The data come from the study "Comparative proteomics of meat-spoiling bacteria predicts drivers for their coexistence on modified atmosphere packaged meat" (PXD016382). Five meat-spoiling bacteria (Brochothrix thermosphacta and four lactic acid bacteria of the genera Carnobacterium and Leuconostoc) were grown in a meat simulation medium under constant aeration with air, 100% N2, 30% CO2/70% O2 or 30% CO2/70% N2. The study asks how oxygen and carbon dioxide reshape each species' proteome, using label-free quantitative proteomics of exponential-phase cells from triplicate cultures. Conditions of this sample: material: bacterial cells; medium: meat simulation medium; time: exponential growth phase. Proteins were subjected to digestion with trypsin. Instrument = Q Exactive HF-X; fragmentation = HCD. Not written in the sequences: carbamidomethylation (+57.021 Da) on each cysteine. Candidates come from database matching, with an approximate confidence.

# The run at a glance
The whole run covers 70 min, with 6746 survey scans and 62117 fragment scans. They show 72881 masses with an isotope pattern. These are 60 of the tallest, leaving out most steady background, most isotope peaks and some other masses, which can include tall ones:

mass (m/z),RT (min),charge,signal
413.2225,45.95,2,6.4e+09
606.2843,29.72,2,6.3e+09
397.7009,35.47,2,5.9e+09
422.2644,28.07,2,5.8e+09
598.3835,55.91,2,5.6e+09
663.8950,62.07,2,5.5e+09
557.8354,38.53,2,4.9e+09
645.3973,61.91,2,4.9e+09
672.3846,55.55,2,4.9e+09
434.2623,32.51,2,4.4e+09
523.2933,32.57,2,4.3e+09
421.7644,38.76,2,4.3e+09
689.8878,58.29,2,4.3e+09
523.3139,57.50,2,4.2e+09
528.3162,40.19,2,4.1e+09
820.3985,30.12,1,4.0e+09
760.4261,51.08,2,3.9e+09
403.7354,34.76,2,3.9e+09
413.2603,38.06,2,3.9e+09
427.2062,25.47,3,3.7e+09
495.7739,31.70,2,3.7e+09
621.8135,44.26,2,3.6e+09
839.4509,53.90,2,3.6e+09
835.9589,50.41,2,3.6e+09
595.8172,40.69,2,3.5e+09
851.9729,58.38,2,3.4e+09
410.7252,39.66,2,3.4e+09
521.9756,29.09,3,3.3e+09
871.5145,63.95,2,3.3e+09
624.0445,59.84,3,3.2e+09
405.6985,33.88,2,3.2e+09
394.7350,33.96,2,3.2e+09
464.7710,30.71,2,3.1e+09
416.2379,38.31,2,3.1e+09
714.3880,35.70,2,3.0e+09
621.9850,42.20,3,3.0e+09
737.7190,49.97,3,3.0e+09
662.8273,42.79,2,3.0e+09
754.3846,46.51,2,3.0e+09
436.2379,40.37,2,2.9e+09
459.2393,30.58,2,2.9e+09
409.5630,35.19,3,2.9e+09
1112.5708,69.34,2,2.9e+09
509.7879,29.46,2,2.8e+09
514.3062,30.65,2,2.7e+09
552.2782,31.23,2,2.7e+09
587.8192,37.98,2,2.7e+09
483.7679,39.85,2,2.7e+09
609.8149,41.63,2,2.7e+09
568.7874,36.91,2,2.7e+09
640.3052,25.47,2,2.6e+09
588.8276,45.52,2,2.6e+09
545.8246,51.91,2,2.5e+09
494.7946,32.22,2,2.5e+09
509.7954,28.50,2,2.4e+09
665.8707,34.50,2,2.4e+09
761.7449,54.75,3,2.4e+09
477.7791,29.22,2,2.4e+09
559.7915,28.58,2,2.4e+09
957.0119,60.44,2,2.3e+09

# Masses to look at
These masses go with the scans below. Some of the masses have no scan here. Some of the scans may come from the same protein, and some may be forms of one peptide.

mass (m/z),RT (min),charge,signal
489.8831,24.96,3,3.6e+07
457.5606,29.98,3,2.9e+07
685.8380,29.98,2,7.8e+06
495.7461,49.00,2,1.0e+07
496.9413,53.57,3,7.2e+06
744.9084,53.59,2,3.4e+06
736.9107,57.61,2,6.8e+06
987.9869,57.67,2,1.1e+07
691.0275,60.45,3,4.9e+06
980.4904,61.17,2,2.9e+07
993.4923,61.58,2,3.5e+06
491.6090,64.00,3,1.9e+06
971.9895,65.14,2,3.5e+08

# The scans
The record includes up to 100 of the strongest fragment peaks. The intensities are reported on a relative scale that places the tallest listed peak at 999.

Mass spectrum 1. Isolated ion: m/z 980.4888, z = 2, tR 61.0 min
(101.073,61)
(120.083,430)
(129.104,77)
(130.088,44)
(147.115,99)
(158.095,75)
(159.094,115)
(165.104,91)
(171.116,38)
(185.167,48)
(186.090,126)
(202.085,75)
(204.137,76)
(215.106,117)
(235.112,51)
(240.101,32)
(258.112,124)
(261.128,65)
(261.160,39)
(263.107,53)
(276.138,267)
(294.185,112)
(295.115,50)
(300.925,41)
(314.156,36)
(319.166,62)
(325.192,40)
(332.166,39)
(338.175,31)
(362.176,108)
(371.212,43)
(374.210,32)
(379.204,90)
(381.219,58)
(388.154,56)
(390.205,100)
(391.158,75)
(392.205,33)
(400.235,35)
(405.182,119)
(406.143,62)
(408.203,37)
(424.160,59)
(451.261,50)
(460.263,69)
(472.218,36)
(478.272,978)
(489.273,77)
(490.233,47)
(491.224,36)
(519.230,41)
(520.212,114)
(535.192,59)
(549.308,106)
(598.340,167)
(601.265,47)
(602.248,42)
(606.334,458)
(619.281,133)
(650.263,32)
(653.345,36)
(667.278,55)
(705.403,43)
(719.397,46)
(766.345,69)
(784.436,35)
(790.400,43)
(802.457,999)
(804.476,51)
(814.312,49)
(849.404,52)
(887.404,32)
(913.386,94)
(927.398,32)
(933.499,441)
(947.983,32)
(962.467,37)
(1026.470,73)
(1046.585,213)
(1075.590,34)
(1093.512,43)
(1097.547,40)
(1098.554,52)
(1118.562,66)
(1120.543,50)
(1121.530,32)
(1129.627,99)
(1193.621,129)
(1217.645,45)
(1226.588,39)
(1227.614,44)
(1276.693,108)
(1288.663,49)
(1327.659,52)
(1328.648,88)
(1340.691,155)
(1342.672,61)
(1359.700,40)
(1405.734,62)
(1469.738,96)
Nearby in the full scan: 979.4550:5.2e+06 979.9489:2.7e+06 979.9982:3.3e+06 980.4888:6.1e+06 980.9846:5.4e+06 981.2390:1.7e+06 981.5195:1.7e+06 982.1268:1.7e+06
Annotation:
147.115: y1 +K
294.185: y2 +F
381.219: y3 +S
478.272: y4 +P
549.308: y5 +A
606.334: y6 +G
705.403: y7 +V
802.457: y8 +P
933.499: y9 +M
1046.585: y10 +I
1193.621: y11 +M(+15.99)
1340.691: y12 +F
1469.738: y13 +E
215.106: b2 +VD
362.176: b3 +F
490.233: b4 +Q
619.281: b5 +E
766.345: b6 +F
913.386: b7 +M(+15.99)
1026.470: b8 +I
129.104: y1-H2O
130.088: y1-NH3
460.263: y4-H2O
1129.627: y11-CH4SO
1276.693: y12-CH4SO
1405.734: y13-CH4SO
790.400: y14-H2O^2+
601.265: b5-H2O
602.248: b5-NH3
1093.512: b9-CH4SO
947.983: prec-CH4SO^2+
235.112: int. SF
240.101: int. QE-H2O
258.112: int. QE
261.128: int. M(+15.99)I
263.107: int. DF
276.138: int. FQ
295.115: int. FM(+15.99)
314.156: int. PSF-H2O
325.192: int. PVGA
332.166: int. PSF
405.182: int. FQE
408.203: int. FM(+15.99)I
424.160: int. EFM(+15.99)
520.212: int. DFQE
101.073: Q immonium
120.083: F immonium
Putative peptide: VDFQEFM(+15.99)IMPVGAPSFK isolated at M+1
Chance of being right: 99%
Protein: Enolase (eno, A0A2R7ZY60)

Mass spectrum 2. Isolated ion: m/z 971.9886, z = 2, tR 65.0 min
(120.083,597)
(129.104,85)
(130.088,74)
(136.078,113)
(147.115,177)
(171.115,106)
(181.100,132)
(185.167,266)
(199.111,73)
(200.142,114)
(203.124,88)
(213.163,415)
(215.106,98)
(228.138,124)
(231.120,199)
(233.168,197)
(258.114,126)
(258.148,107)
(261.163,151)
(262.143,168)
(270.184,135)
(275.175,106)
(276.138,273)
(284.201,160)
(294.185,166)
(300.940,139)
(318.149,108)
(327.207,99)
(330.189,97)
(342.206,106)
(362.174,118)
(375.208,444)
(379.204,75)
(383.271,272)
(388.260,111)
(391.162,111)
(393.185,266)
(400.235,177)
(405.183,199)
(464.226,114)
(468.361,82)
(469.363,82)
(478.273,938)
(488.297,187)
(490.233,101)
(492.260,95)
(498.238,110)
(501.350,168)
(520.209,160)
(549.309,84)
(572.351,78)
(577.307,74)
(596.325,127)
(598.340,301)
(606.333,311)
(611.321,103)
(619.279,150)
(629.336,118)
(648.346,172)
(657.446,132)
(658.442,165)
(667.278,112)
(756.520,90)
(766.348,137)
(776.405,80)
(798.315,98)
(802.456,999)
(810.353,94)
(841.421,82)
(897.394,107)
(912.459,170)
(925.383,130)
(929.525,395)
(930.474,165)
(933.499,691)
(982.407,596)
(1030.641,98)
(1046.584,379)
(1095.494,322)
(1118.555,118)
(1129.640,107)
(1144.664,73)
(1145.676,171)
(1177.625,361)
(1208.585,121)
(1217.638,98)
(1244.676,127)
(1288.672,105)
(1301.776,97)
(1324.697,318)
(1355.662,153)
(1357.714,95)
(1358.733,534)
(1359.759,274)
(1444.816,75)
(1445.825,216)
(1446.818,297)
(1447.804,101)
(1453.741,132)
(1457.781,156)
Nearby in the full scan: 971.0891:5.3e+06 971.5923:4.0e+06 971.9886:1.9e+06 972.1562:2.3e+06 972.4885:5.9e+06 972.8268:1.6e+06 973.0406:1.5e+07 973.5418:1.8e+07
Annotation:
147.115: y1 +K
294.185: y2 +F
478.273: y4 +PS
549.309: y5 +A
606.333: y6 +G
802.456: y8 +PV
933.499: y9 +M
1046.584: y10 +I
1177.625: y11 +M
1324.697: y12 +F
1453.741: y13 +E
215.106: b2 +VD
362.174: b3 +F
490.233: b4 +Q
619.279: b5 +E
766.348: b6 +F
897.394: b7 +M
129.104: y1-H2O
130.088: y1-NH3
228.138: int. VGA
405.183: int. FQE
520.209: int. DFQE
120.083: F immonium
Putative peptide: VDFQEFMIMPVGAPSFK
Chance of being right: 99%
Protein: Enolase (eno, A0A2R7ZY60)

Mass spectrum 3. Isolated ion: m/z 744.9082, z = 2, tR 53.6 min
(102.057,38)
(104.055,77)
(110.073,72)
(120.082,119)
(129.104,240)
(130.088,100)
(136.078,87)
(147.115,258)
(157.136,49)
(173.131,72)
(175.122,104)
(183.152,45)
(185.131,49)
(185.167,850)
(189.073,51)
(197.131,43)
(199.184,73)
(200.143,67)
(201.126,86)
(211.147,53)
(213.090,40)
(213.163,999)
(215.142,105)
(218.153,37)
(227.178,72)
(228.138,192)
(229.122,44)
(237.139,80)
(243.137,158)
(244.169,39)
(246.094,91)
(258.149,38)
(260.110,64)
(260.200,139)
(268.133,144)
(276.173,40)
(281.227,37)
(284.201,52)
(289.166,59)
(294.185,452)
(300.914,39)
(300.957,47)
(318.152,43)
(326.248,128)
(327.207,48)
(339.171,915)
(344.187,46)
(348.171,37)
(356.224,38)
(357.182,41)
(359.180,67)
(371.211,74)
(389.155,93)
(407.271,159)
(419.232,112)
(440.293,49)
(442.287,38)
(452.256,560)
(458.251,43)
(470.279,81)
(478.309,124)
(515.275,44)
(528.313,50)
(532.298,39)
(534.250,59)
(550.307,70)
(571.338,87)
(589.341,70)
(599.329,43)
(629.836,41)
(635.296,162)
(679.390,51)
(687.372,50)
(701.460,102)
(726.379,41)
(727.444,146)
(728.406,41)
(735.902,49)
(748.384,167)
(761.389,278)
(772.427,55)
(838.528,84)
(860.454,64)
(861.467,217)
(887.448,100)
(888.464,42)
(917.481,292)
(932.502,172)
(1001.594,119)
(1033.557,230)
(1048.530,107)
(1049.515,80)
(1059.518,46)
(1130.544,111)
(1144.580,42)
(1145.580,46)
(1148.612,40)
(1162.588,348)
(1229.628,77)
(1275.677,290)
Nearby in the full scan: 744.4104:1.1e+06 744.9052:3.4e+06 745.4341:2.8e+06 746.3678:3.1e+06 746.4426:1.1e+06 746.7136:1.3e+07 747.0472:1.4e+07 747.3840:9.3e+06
Annotation:
147.115: y1 +K
218.153: y2 +A
419.232: y4 +SN
589.341: y6 +AV
761.389: y8 +GD
860.454: y9 +V
917.481: y10 +G
1048.530: y11 +M
213.163: b2 +IV
326.248: b3 +I
440.293: b4 +N
571.338: b5 +M
129.104: y1-H2O
130.088: y1-NH3
200.143: y2-H2O
201.126: y2-NH3
185.167: a2
258.149: int. AVS
327.207: int. VIN
359.180: int. INM
458.251: int. VINM
104.055: M immonium
Putative peptide: IVINMGVGDAVSNAK isolated at M+1
Chance of being right: 90%
Protein: Large ribosomal subunit protein uL5 (rplE, A0A2R7ZU81)

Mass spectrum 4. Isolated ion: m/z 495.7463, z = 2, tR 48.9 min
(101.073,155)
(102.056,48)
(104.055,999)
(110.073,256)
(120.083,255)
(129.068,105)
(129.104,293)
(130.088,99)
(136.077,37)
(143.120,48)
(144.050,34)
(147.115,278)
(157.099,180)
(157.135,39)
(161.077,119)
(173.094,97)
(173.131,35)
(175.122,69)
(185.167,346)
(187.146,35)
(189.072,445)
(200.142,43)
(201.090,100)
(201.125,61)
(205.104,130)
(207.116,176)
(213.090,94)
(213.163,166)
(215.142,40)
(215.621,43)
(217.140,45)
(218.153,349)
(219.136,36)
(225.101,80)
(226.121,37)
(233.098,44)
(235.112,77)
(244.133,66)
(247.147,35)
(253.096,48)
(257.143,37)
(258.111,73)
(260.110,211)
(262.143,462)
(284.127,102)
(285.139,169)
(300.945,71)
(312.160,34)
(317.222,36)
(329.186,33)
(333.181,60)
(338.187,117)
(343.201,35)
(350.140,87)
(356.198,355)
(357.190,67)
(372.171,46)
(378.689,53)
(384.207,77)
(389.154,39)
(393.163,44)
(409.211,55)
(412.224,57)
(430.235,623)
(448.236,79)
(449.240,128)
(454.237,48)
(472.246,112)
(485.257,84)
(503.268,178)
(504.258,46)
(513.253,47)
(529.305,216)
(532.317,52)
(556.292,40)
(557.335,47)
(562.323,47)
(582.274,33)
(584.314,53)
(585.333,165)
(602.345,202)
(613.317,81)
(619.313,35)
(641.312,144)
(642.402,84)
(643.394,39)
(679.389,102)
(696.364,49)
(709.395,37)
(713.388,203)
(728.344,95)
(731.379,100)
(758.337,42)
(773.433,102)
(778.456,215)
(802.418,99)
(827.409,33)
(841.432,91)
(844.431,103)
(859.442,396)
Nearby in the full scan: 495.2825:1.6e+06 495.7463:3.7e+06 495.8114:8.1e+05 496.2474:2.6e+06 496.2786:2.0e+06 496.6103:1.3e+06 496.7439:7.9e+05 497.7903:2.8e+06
Annotation:
219.136: y2 +SL
356.198: y3 +H
503.268: y4 +F
731.379: y6 +EV
802.418: y7 +A
859.442: y8 +G
189.072: b2 +MG
260.110: b3 +A
389.154: b4 +E
201.125: y2-H2O
338.187: y3-H2O
485.257: y4-H2O
357.190: y6-H2O^2+
841.432: y8-H2O
161.077: a2
258.111: int. GAE
372.171: int. FHS
384.207: int. VFH
513.253: int. EVFH
102.056: E immonium
104.055: M immonium
110.073: H immonium
120.083: F immonium
Putative peptide: MGAEVFHSL
Chance of being right: 99%
Protein: Enolase (eno, A0A2R7ZY60)

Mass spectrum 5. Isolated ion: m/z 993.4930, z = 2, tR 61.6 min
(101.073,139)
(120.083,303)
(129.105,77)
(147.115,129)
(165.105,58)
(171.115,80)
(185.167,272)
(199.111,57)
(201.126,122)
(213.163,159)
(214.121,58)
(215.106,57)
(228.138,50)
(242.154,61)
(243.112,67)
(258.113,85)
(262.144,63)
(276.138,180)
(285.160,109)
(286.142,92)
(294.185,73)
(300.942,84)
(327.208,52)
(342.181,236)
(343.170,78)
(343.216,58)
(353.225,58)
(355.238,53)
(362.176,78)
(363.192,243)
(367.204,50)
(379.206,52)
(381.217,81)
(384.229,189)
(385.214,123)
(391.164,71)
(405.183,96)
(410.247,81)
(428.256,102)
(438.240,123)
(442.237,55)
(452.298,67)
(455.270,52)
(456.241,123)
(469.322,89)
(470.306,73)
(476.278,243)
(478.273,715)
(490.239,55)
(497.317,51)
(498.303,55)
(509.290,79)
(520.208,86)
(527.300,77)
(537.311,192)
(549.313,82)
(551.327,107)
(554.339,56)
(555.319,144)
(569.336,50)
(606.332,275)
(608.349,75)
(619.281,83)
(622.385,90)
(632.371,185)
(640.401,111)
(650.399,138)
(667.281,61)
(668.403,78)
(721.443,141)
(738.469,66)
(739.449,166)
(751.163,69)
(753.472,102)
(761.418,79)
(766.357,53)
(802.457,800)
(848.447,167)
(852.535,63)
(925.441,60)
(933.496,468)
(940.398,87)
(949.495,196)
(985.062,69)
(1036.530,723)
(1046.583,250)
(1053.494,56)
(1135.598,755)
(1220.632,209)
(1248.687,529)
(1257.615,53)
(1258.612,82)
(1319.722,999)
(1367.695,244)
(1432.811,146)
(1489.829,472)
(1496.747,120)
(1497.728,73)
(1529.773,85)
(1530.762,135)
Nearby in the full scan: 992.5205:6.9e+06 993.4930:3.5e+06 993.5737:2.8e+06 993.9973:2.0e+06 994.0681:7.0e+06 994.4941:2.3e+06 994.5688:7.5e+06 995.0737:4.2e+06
Annotation: none made
Putative peptide: not identified

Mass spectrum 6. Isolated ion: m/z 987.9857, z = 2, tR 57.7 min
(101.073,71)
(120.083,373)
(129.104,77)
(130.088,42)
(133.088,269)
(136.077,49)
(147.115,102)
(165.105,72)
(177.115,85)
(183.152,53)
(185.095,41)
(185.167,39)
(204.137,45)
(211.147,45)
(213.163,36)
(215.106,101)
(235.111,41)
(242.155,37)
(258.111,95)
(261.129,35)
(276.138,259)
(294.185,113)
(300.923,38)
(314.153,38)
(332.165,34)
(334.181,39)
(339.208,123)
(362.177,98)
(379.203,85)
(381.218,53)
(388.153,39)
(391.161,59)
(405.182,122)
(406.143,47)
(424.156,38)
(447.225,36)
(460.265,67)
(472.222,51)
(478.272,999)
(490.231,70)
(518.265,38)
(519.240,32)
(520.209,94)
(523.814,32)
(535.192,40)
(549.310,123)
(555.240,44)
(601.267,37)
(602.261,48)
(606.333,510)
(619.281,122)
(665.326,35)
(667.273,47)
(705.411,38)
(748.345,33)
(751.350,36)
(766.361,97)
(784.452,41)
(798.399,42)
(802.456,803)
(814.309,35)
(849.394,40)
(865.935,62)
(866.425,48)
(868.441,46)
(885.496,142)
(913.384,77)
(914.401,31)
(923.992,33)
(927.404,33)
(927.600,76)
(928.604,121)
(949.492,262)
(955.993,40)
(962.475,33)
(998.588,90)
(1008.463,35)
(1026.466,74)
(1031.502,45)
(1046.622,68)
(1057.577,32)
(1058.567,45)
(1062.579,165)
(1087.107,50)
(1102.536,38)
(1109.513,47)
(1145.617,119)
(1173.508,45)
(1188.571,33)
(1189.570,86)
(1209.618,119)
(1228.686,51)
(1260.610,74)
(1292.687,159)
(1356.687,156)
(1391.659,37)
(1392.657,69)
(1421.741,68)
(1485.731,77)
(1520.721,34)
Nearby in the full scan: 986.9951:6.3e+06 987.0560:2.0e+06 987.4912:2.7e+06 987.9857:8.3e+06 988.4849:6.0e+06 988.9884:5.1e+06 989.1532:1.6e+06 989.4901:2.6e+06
Relative to scan 2, this peptide measures about 31.99 Da heavier. The peaks in common include that scan's b3, b5, y1, y2, y4, y5, y6 and y8. Shifted by that mass: scan 2's y11 to 1209.618, y12 to 1356.687, y13 to 1485.731.
Annotation:
147.115: y1 +K
294.185: y2 +F
381.218: y3 +S
478.272: y4 +P
549.310: y5 +A
606.333: y6 +G
802.456: y8 +PV
949.492: y9 +M(+15.99)
1062.579: y10 +I
1209.618: y11 +M(+15.99)
1356.687: y12 +F
1485.731: y13 +E
215.106: b2 +VD
362.177: b3 +F
619.281: b5 +QE
913.384: b7 +FM(+15.99)
1026.466: b8 +I
1173.508: b9 +M(+15.99)
129.104: y1-H2O
130.088: y1-NH3
460.265: y4-H2O
784.452: y8-H2O
885.496: y9-CH4SO
1145.617: y11-CH4SO
1292.687: y12-CH4SO
1421.741: y13-CH4SO
798.399: y14-H2O^2+
472.222: b4-H2O
601.267: b5-H2O
748.345: b6-H2O
849.394: b7-CH4SO
962.475: b8-CH4SO
1008.463: b8-H2O
1109.513: b9-CH4SO
334.181: a3
185.095: int. PS
235.111: int. SF
258.111: int. QE
261.129: int. M(+15.99)I
276.138: int. FQ
314.153: int. PSF-H2O
332.165: int. PSF
405.182: int. FQE
424.156: int. EFM(+15.99)
520.209: int. DFQE
555.240: int. FM(+15.99)IM(+15.99)
101.073: Q immonium
120.083: F immonium
Putative peptide: VDFQEFM(+15.99)IM(+15.99)PVGAPSFK
Chance of being right: 99%
Protein: Enolase (eno, A0A2R7ZY60)

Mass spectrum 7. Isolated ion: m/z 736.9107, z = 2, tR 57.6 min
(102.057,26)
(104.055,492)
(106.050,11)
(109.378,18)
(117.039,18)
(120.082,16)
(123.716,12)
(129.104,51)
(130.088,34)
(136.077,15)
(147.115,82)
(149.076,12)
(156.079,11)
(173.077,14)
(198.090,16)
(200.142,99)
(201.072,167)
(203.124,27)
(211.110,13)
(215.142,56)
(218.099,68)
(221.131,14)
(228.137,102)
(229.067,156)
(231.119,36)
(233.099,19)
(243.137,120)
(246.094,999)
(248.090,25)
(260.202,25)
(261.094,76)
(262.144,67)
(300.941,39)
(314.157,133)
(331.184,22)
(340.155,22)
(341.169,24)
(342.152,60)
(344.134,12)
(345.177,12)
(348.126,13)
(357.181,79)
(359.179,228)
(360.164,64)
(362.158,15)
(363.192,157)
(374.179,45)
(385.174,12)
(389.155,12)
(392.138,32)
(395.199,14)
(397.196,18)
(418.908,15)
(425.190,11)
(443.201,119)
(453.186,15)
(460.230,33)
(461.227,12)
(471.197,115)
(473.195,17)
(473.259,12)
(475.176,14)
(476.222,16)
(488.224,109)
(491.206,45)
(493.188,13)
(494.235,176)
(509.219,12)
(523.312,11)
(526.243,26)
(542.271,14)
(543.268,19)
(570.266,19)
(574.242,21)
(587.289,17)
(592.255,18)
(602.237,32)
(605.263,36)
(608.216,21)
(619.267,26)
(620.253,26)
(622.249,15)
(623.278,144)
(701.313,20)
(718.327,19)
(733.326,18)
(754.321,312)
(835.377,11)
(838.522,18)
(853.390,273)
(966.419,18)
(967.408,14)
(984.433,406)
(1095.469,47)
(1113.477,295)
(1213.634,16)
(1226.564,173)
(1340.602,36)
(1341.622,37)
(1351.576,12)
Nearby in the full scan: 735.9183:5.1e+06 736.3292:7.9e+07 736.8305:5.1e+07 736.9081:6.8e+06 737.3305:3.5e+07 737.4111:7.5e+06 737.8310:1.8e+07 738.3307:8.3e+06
Annotation:
147.115: y1 +K
260.202: y2 +L
838.522: y8
389.155: b4
488.224: b5 +V
129.104: y1-H2O
130.088: y1-NH3
460.230: a5
102.057: E immonium
104.055: M immonium
120.082: F immonium
Putative peptide: MGAEVFHSLAAVLK
Chance of being right: 90%
Protein: Enolase (eno, A0A2R7ZY60)
Likely co-fragmented peptide: MNLEMVMEMTDK [z=2] - b2 246.094, y2 262.144, b3 359.179, y3 363.192, y4 494.235, b5 619.267, y5 623.278, y6 754.321, y7 853.390, y8 984.433, y9 1113.477, y10 1226.564, y11 1340.602

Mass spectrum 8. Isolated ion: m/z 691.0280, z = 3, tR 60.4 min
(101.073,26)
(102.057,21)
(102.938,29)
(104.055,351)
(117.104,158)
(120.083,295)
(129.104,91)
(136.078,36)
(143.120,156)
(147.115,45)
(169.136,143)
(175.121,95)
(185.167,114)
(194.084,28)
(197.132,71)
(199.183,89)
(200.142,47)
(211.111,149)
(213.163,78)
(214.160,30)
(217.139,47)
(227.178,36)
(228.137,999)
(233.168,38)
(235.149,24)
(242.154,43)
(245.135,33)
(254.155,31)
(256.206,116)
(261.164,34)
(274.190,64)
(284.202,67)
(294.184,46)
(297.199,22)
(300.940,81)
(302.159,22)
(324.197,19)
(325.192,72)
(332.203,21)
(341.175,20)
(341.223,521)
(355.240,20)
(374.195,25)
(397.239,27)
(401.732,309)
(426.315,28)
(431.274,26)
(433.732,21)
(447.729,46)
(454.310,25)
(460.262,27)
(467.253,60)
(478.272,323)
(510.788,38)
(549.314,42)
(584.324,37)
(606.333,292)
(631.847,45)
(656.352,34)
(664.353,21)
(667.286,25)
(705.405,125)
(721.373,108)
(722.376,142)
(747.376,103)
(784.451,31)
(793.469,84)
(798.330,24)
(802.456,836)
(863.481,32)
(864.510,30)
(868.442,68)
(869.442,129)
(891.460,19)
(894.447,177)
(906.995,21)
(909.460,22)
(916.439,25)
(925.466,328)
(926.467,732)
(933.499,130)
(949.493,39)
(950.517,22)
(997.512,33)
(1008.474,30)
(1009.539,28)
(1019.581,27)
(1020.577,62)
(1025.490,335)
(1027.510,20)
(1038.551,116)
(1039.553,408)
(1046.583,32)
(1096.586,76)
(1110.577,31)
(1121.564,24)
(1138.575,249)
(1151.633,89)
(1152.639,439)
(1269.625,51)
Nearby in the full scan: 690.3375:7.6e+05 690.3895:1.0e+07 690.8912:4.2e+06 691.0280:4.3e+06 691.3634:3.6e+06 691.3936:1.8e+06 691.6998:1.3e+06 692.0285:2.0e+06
Compared with scan 2, the neutral mass is about 128.10 Da heavier. Shared peaks include scan 2's y1, y2, y4, y5, y6, y8, y9 and y10. Shifted by that mass: that scan's b5 to 747.376 (b6 here), b6 to 894.447 (b7 here), b7 to 1025.490 (b8 here).
Annotation:
147.115: y1 +K
294.184: y2 +F
478.272: y4 +PS
549.314: y5 +A
606.333: y6 +G
705.405: y7 +V
802.456: y8 +P
401.732: y8^2+
933.499: y9 +M
467.253: y9^2+
1046.583: y10 +I
747.376: b6
374.195: b6^2+
894.447: b7 +F
447.729: b7^2+
1025.490: b8 +M
1138.575: b9 +I
1269.625: b10 +M
129.104: y1-H2O
460.262: y4-H2O
784.451: y8-H2O
325.192: b3-H2O
1110.577: a9
228.137: int. VGA
254.155: int. PVG
101.073: Q immonium
102.057: E immonium
104.055: M immonium
120.083: F immonium
Putative peptide: KVDFQEFMIMPVGAPSFK
Chance of being right: 99%
Protein: Enolase (eno, A0A2R7ZY60)

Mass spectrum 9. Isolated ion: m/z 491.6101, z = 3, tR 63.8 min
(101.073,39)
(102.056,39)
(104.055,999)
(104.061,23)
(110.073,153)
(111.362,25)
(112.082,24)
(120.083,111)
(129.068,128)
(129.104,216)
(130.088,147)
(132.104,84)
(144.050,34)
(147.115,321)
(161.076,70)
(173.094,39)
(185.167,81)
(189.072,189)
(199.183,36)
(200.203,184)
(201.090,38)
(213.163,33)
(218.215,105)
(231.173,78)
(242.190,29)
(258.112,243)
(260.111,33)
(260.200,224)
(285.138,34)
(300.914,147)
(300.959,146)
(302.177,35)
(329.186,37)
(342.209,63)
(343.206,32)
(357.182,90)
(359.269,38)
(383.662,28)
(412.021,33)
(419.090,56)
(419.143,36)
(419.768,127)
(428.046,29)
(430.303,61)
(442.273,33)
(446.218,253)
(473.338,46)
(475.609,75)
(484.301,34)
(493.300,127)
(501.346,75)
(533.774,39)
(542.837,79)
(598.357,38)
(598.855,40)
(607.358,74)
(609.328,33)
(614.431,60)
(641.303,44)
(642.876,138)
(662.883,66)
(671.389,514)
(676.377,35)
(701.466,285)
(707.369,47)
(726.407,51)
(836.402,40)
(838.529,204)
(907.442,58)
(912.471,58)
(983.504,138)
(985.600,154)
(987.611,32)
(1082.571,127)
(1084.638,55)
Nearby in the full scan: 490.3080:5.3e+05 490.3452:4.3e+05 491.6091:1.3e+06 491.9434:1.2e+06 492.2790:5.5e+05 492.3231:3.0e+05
The same neutral mass as scan 7, at another charge, but 6 min later. Shared peaks include that scan's y1, y2 and y8.
Annotation:
147.115: y1 +K
260.200: y2 +L
359.269: y3 +V
430.303: y4 +A
501.346: y5 +A
614.431: y6 +L
701.466: y7 +S
838.529: y8 +H
419.768: y8^2+
985.600: y9 +F
493.300: y9^2+
542.837: y10^2+ +V
607.358: y11^2+ +E
642.876: y12^2+ +A
671.389: y13^2+ +G
189.072: b2 +MG
260.111: b3 +A
129.104: y1-H2O
130.088: y1-NH3
242.190: y2-H2O
484.301: y9-H2O^2+
598.357: y11-H2O^2+
161.076: a2
101.073: int. GA-CO
129.068: int. GA
173.094: int. AE-CO
185.167: int. VL-CO
201.090: int. AE
213.163: int. VL
258.112: int. GAE
285.138: int. FH
357.182: int. GAEV
102.056: E immonium
104.055: M immonium
110.073: H immonium
120.083: F immonium
598.855: y11-H2O^2+ 13C
Putative peptide: MGAEVFHSLAAVLK
Chance of being right: 99%
Protein: Enolase (eno, A0A2R7ZY60)

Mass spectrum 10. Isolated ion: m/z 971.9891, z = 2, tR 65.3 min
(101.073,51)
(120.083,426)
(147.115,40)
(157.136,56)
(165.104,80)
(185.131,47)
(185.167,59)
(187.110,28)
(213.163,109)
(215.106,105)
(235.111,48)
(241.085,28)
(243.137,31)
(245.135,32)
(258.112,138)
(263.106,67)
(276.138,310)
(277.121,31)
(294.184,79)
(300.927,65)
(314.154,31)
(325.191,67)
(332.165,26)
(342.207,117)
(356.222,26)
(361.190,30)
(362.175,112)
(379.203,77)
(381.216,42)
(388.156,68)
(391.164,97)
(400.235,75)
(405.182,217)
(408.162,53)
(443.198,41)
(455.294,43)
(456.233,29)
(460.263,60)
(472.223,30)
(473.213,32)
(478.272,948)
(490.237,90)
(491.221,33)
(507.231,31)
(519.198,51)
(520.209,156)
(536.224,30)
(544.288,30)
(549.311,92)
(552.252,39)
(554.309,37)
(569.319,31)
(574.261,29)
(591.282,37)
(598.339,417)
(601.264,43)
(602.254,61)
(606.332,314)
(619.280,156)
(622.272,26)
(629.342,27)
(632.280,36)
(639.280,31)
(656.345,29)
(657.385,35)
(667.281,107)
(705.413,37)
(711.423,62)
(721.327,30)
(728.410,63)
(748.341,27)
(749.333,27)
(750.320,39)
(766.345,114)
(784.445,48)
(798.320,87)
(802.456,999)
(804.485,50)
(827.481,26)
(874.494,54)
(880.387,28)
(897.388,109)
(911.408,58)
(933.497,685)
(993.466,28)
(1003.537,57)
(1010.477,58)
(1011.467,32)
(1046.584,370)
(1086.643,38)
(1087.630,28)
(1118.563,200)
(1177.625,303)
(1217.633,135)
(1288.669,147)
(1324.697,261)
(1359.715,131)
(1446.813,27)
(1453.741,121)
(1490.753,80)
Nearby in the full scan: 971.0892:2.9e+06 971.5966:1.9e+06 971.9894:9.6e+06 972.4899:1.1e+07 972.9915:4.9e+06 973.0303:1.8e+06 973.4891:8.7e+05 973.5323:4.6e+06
Same precursor as scan 2 and at about the same time. Recurring here: scan 2's y5, y6, y8, y9, y10, y11, y12 and y13.
Annotation:
147.115: y1 +K
294.184: y2 +F
381.216: y3 +S
478.272: y4 +P
549.311: y5 +A
606.332: y6 +G
802.456: y8 +PV
933.497: y9 +M
1046.584: y10 +I
1177.625: y11 +M
1324.697: y12 +F
1453.741: y13 +E
215.106: b2 +VD
362.175: b3 +F
490.237: b4 +Q
619.280: b5 +E
766.345: b6 +F
897.388: b7 +M
1010.477: b8 +I
460.263: y4-H2O
784.445: y8-H2O
472.223: b4-H2O
473.213: b4-NH3
601.264: b5-H2O
602.254: b5-NH3
748.341: b6-H2O
187.110: a2
591.282: a5
235.111: int. SF
245.135: int. MI
258.112: int. QE
263.106: int. DF
276.138: int. FQ
277.121: int. EF
314.154: int. PSF-H2O
325.191: int. PVGA
332.165: int. PSF
391.164: int. DFQ
405.182: int. FQE
408.162: int. EFM
520.209: int. DFQE
536.224: int. QEFM
552.252: int. FQEF
101.073: Q immonium
120.083: F immonium
Putative peptide: VDFQEFMIMPVGAPSFK
Chance of being right: 99%
Protein: Enolase (eno, A0A2R7ZY60)

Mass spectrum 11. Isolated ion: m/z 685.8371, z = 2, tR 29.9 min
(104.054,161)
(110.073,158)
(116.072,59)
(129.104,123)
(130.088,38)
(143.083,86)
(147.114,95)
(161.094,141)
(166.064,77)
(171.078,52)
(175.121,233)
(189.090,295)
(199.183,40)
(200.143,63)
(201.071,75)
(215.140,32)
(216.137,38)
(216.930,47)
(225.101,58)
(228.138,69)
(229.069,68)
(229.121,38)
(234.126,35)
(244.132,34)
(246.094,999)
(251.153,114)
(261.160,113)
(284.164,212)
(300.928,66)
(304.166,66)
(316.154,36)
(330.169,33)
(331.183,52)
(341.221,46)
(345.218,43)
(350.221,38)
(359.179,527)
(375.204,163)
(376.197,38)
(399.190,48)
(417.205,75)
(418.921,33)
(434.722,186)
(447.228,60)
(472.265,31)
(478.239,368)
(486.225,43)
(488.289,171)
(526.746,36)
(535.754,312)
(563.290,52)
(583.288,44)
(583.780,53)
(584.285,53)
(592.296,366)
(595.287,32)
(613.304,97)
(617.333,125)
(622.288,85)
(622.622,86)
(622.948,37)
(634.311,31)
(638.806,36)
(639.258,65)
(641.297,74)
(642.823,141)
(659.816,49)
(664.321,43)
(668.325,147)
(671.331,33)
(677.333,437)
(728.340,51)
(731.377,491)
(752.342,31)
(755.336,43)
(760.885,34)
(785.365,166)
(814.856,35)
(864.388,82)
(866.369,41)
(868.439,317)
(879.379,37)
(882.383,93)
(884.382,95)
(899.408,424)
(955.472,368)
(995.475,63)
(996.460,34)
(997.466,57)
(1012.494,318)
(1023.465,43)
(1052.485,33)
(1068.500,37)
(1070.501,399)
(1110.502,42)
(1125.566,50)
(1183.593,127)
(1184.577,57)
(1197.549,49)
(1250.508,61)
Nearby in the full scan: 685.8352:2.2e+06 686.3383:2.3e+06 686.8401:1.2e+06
Annotation:
147.114: y1 +K
261.160: y2 +N
447.228: y4 +AD
584.285: y5 +H
728.340: y7 +GS
785.365: y8 +G
899.408: y9 +N
1012.494: y10 +I
1125.566: y11 +I
563.290: y11^2+
246.094: b2 +MN
359.179: b3 +I
472.265: b4 +I
995.475: b10
1110.502: b11 +D
129.104: y1-H2O
130.088: y1-NH3
244.132: y2-NH3
882.383: y9-NH3
229.069: b2-NH3
331.183: a3
341.221: int. NII
104.054: M immonium
110.073: H immonium
Putative peptide: MNIINGGSHADNK
Chance of being right: 99%
Protein: Enolase (eno, A0A2R7ZY60)

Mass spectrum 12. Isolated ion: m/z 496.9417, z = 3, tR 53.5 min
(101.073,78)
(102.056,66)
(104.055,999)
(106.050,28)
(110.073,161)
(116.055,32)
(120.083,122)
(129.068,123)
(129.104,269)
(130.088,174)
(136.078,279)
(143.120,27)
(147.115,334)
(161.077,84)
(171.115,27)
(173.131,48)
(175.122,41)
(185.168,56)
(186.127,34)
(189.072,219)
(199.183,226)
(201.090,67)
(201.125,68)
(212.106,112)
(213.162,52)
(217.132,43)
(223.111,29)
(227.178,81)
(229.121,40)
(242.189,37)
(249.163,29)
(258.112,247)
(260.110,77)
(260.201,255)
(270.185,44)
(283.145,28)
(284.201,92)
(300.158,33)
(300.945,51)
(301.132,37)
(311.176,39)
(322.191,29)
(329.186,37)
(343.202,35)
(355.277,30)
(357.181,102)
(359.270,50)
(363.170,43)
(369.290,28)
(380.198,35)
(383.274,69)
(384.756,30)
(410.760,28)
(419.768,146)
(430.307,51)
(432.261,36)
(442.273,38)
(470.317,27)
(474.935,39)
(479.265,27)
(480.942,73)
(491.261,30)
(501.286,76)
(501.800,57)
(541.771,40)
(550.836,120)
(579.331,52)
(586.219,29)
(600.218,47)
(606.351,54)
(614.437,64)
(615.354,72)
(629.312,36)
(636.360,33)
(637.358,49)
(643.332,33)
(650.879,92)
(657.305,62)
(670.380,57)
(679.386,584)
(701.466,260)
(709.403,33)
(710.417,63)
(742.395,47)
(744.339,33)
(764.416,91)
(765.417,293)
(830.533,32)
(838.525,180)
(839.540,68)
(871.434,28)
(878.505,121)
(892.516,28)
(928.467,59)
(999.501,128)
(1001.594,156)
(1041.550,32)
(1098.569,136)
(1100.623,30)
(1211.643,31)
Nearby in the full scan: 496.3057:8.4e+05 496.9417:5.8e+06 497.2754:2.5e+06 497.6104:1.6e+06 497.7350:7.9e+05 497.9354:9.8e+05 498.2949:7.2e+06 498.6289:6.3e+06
Annotation: none made
Putative peptide: none found

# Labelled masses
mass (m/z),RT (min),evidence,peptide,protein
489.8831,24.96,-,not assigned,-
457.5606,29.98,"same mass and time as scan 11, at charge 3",MNIINGGSHADNK,eno
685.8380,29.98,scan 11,MNIINGGSHADNK,eno
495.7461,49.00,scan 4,MGAEVFHSL,eno
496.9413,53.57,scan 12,not assigned,-
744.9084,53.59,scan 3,IVINMGVGDAVSNAK isolated at M+1,rplE
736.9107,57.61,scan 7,MGAEVFHSLAAVLK,eno
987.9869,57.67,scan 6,VDFQEFM(+15.99)IM(+15.99)PVGAPSFK,eno
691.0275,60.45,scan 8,KVDFQEFMIMPVGAPSFK,eno
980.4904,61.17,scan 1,VDFQEFM(+15.99)IMPVGAPSFK isolated at M+1,eno
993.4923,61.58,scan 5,not assigned,-
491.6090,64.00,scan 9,MGAEVFHSLAAVLK,eno
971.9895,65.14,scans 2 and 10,VDFQEFMIMPVGAPSFK,eno

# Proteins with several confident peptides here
- Scans 1, 2, 4, 6, 7, 8, 9, 10 and 11: 5 peptides of Enolase (eno, A0A2R7ZY60). These scans cover residues 147-176 and 181-194 of its 431 residues.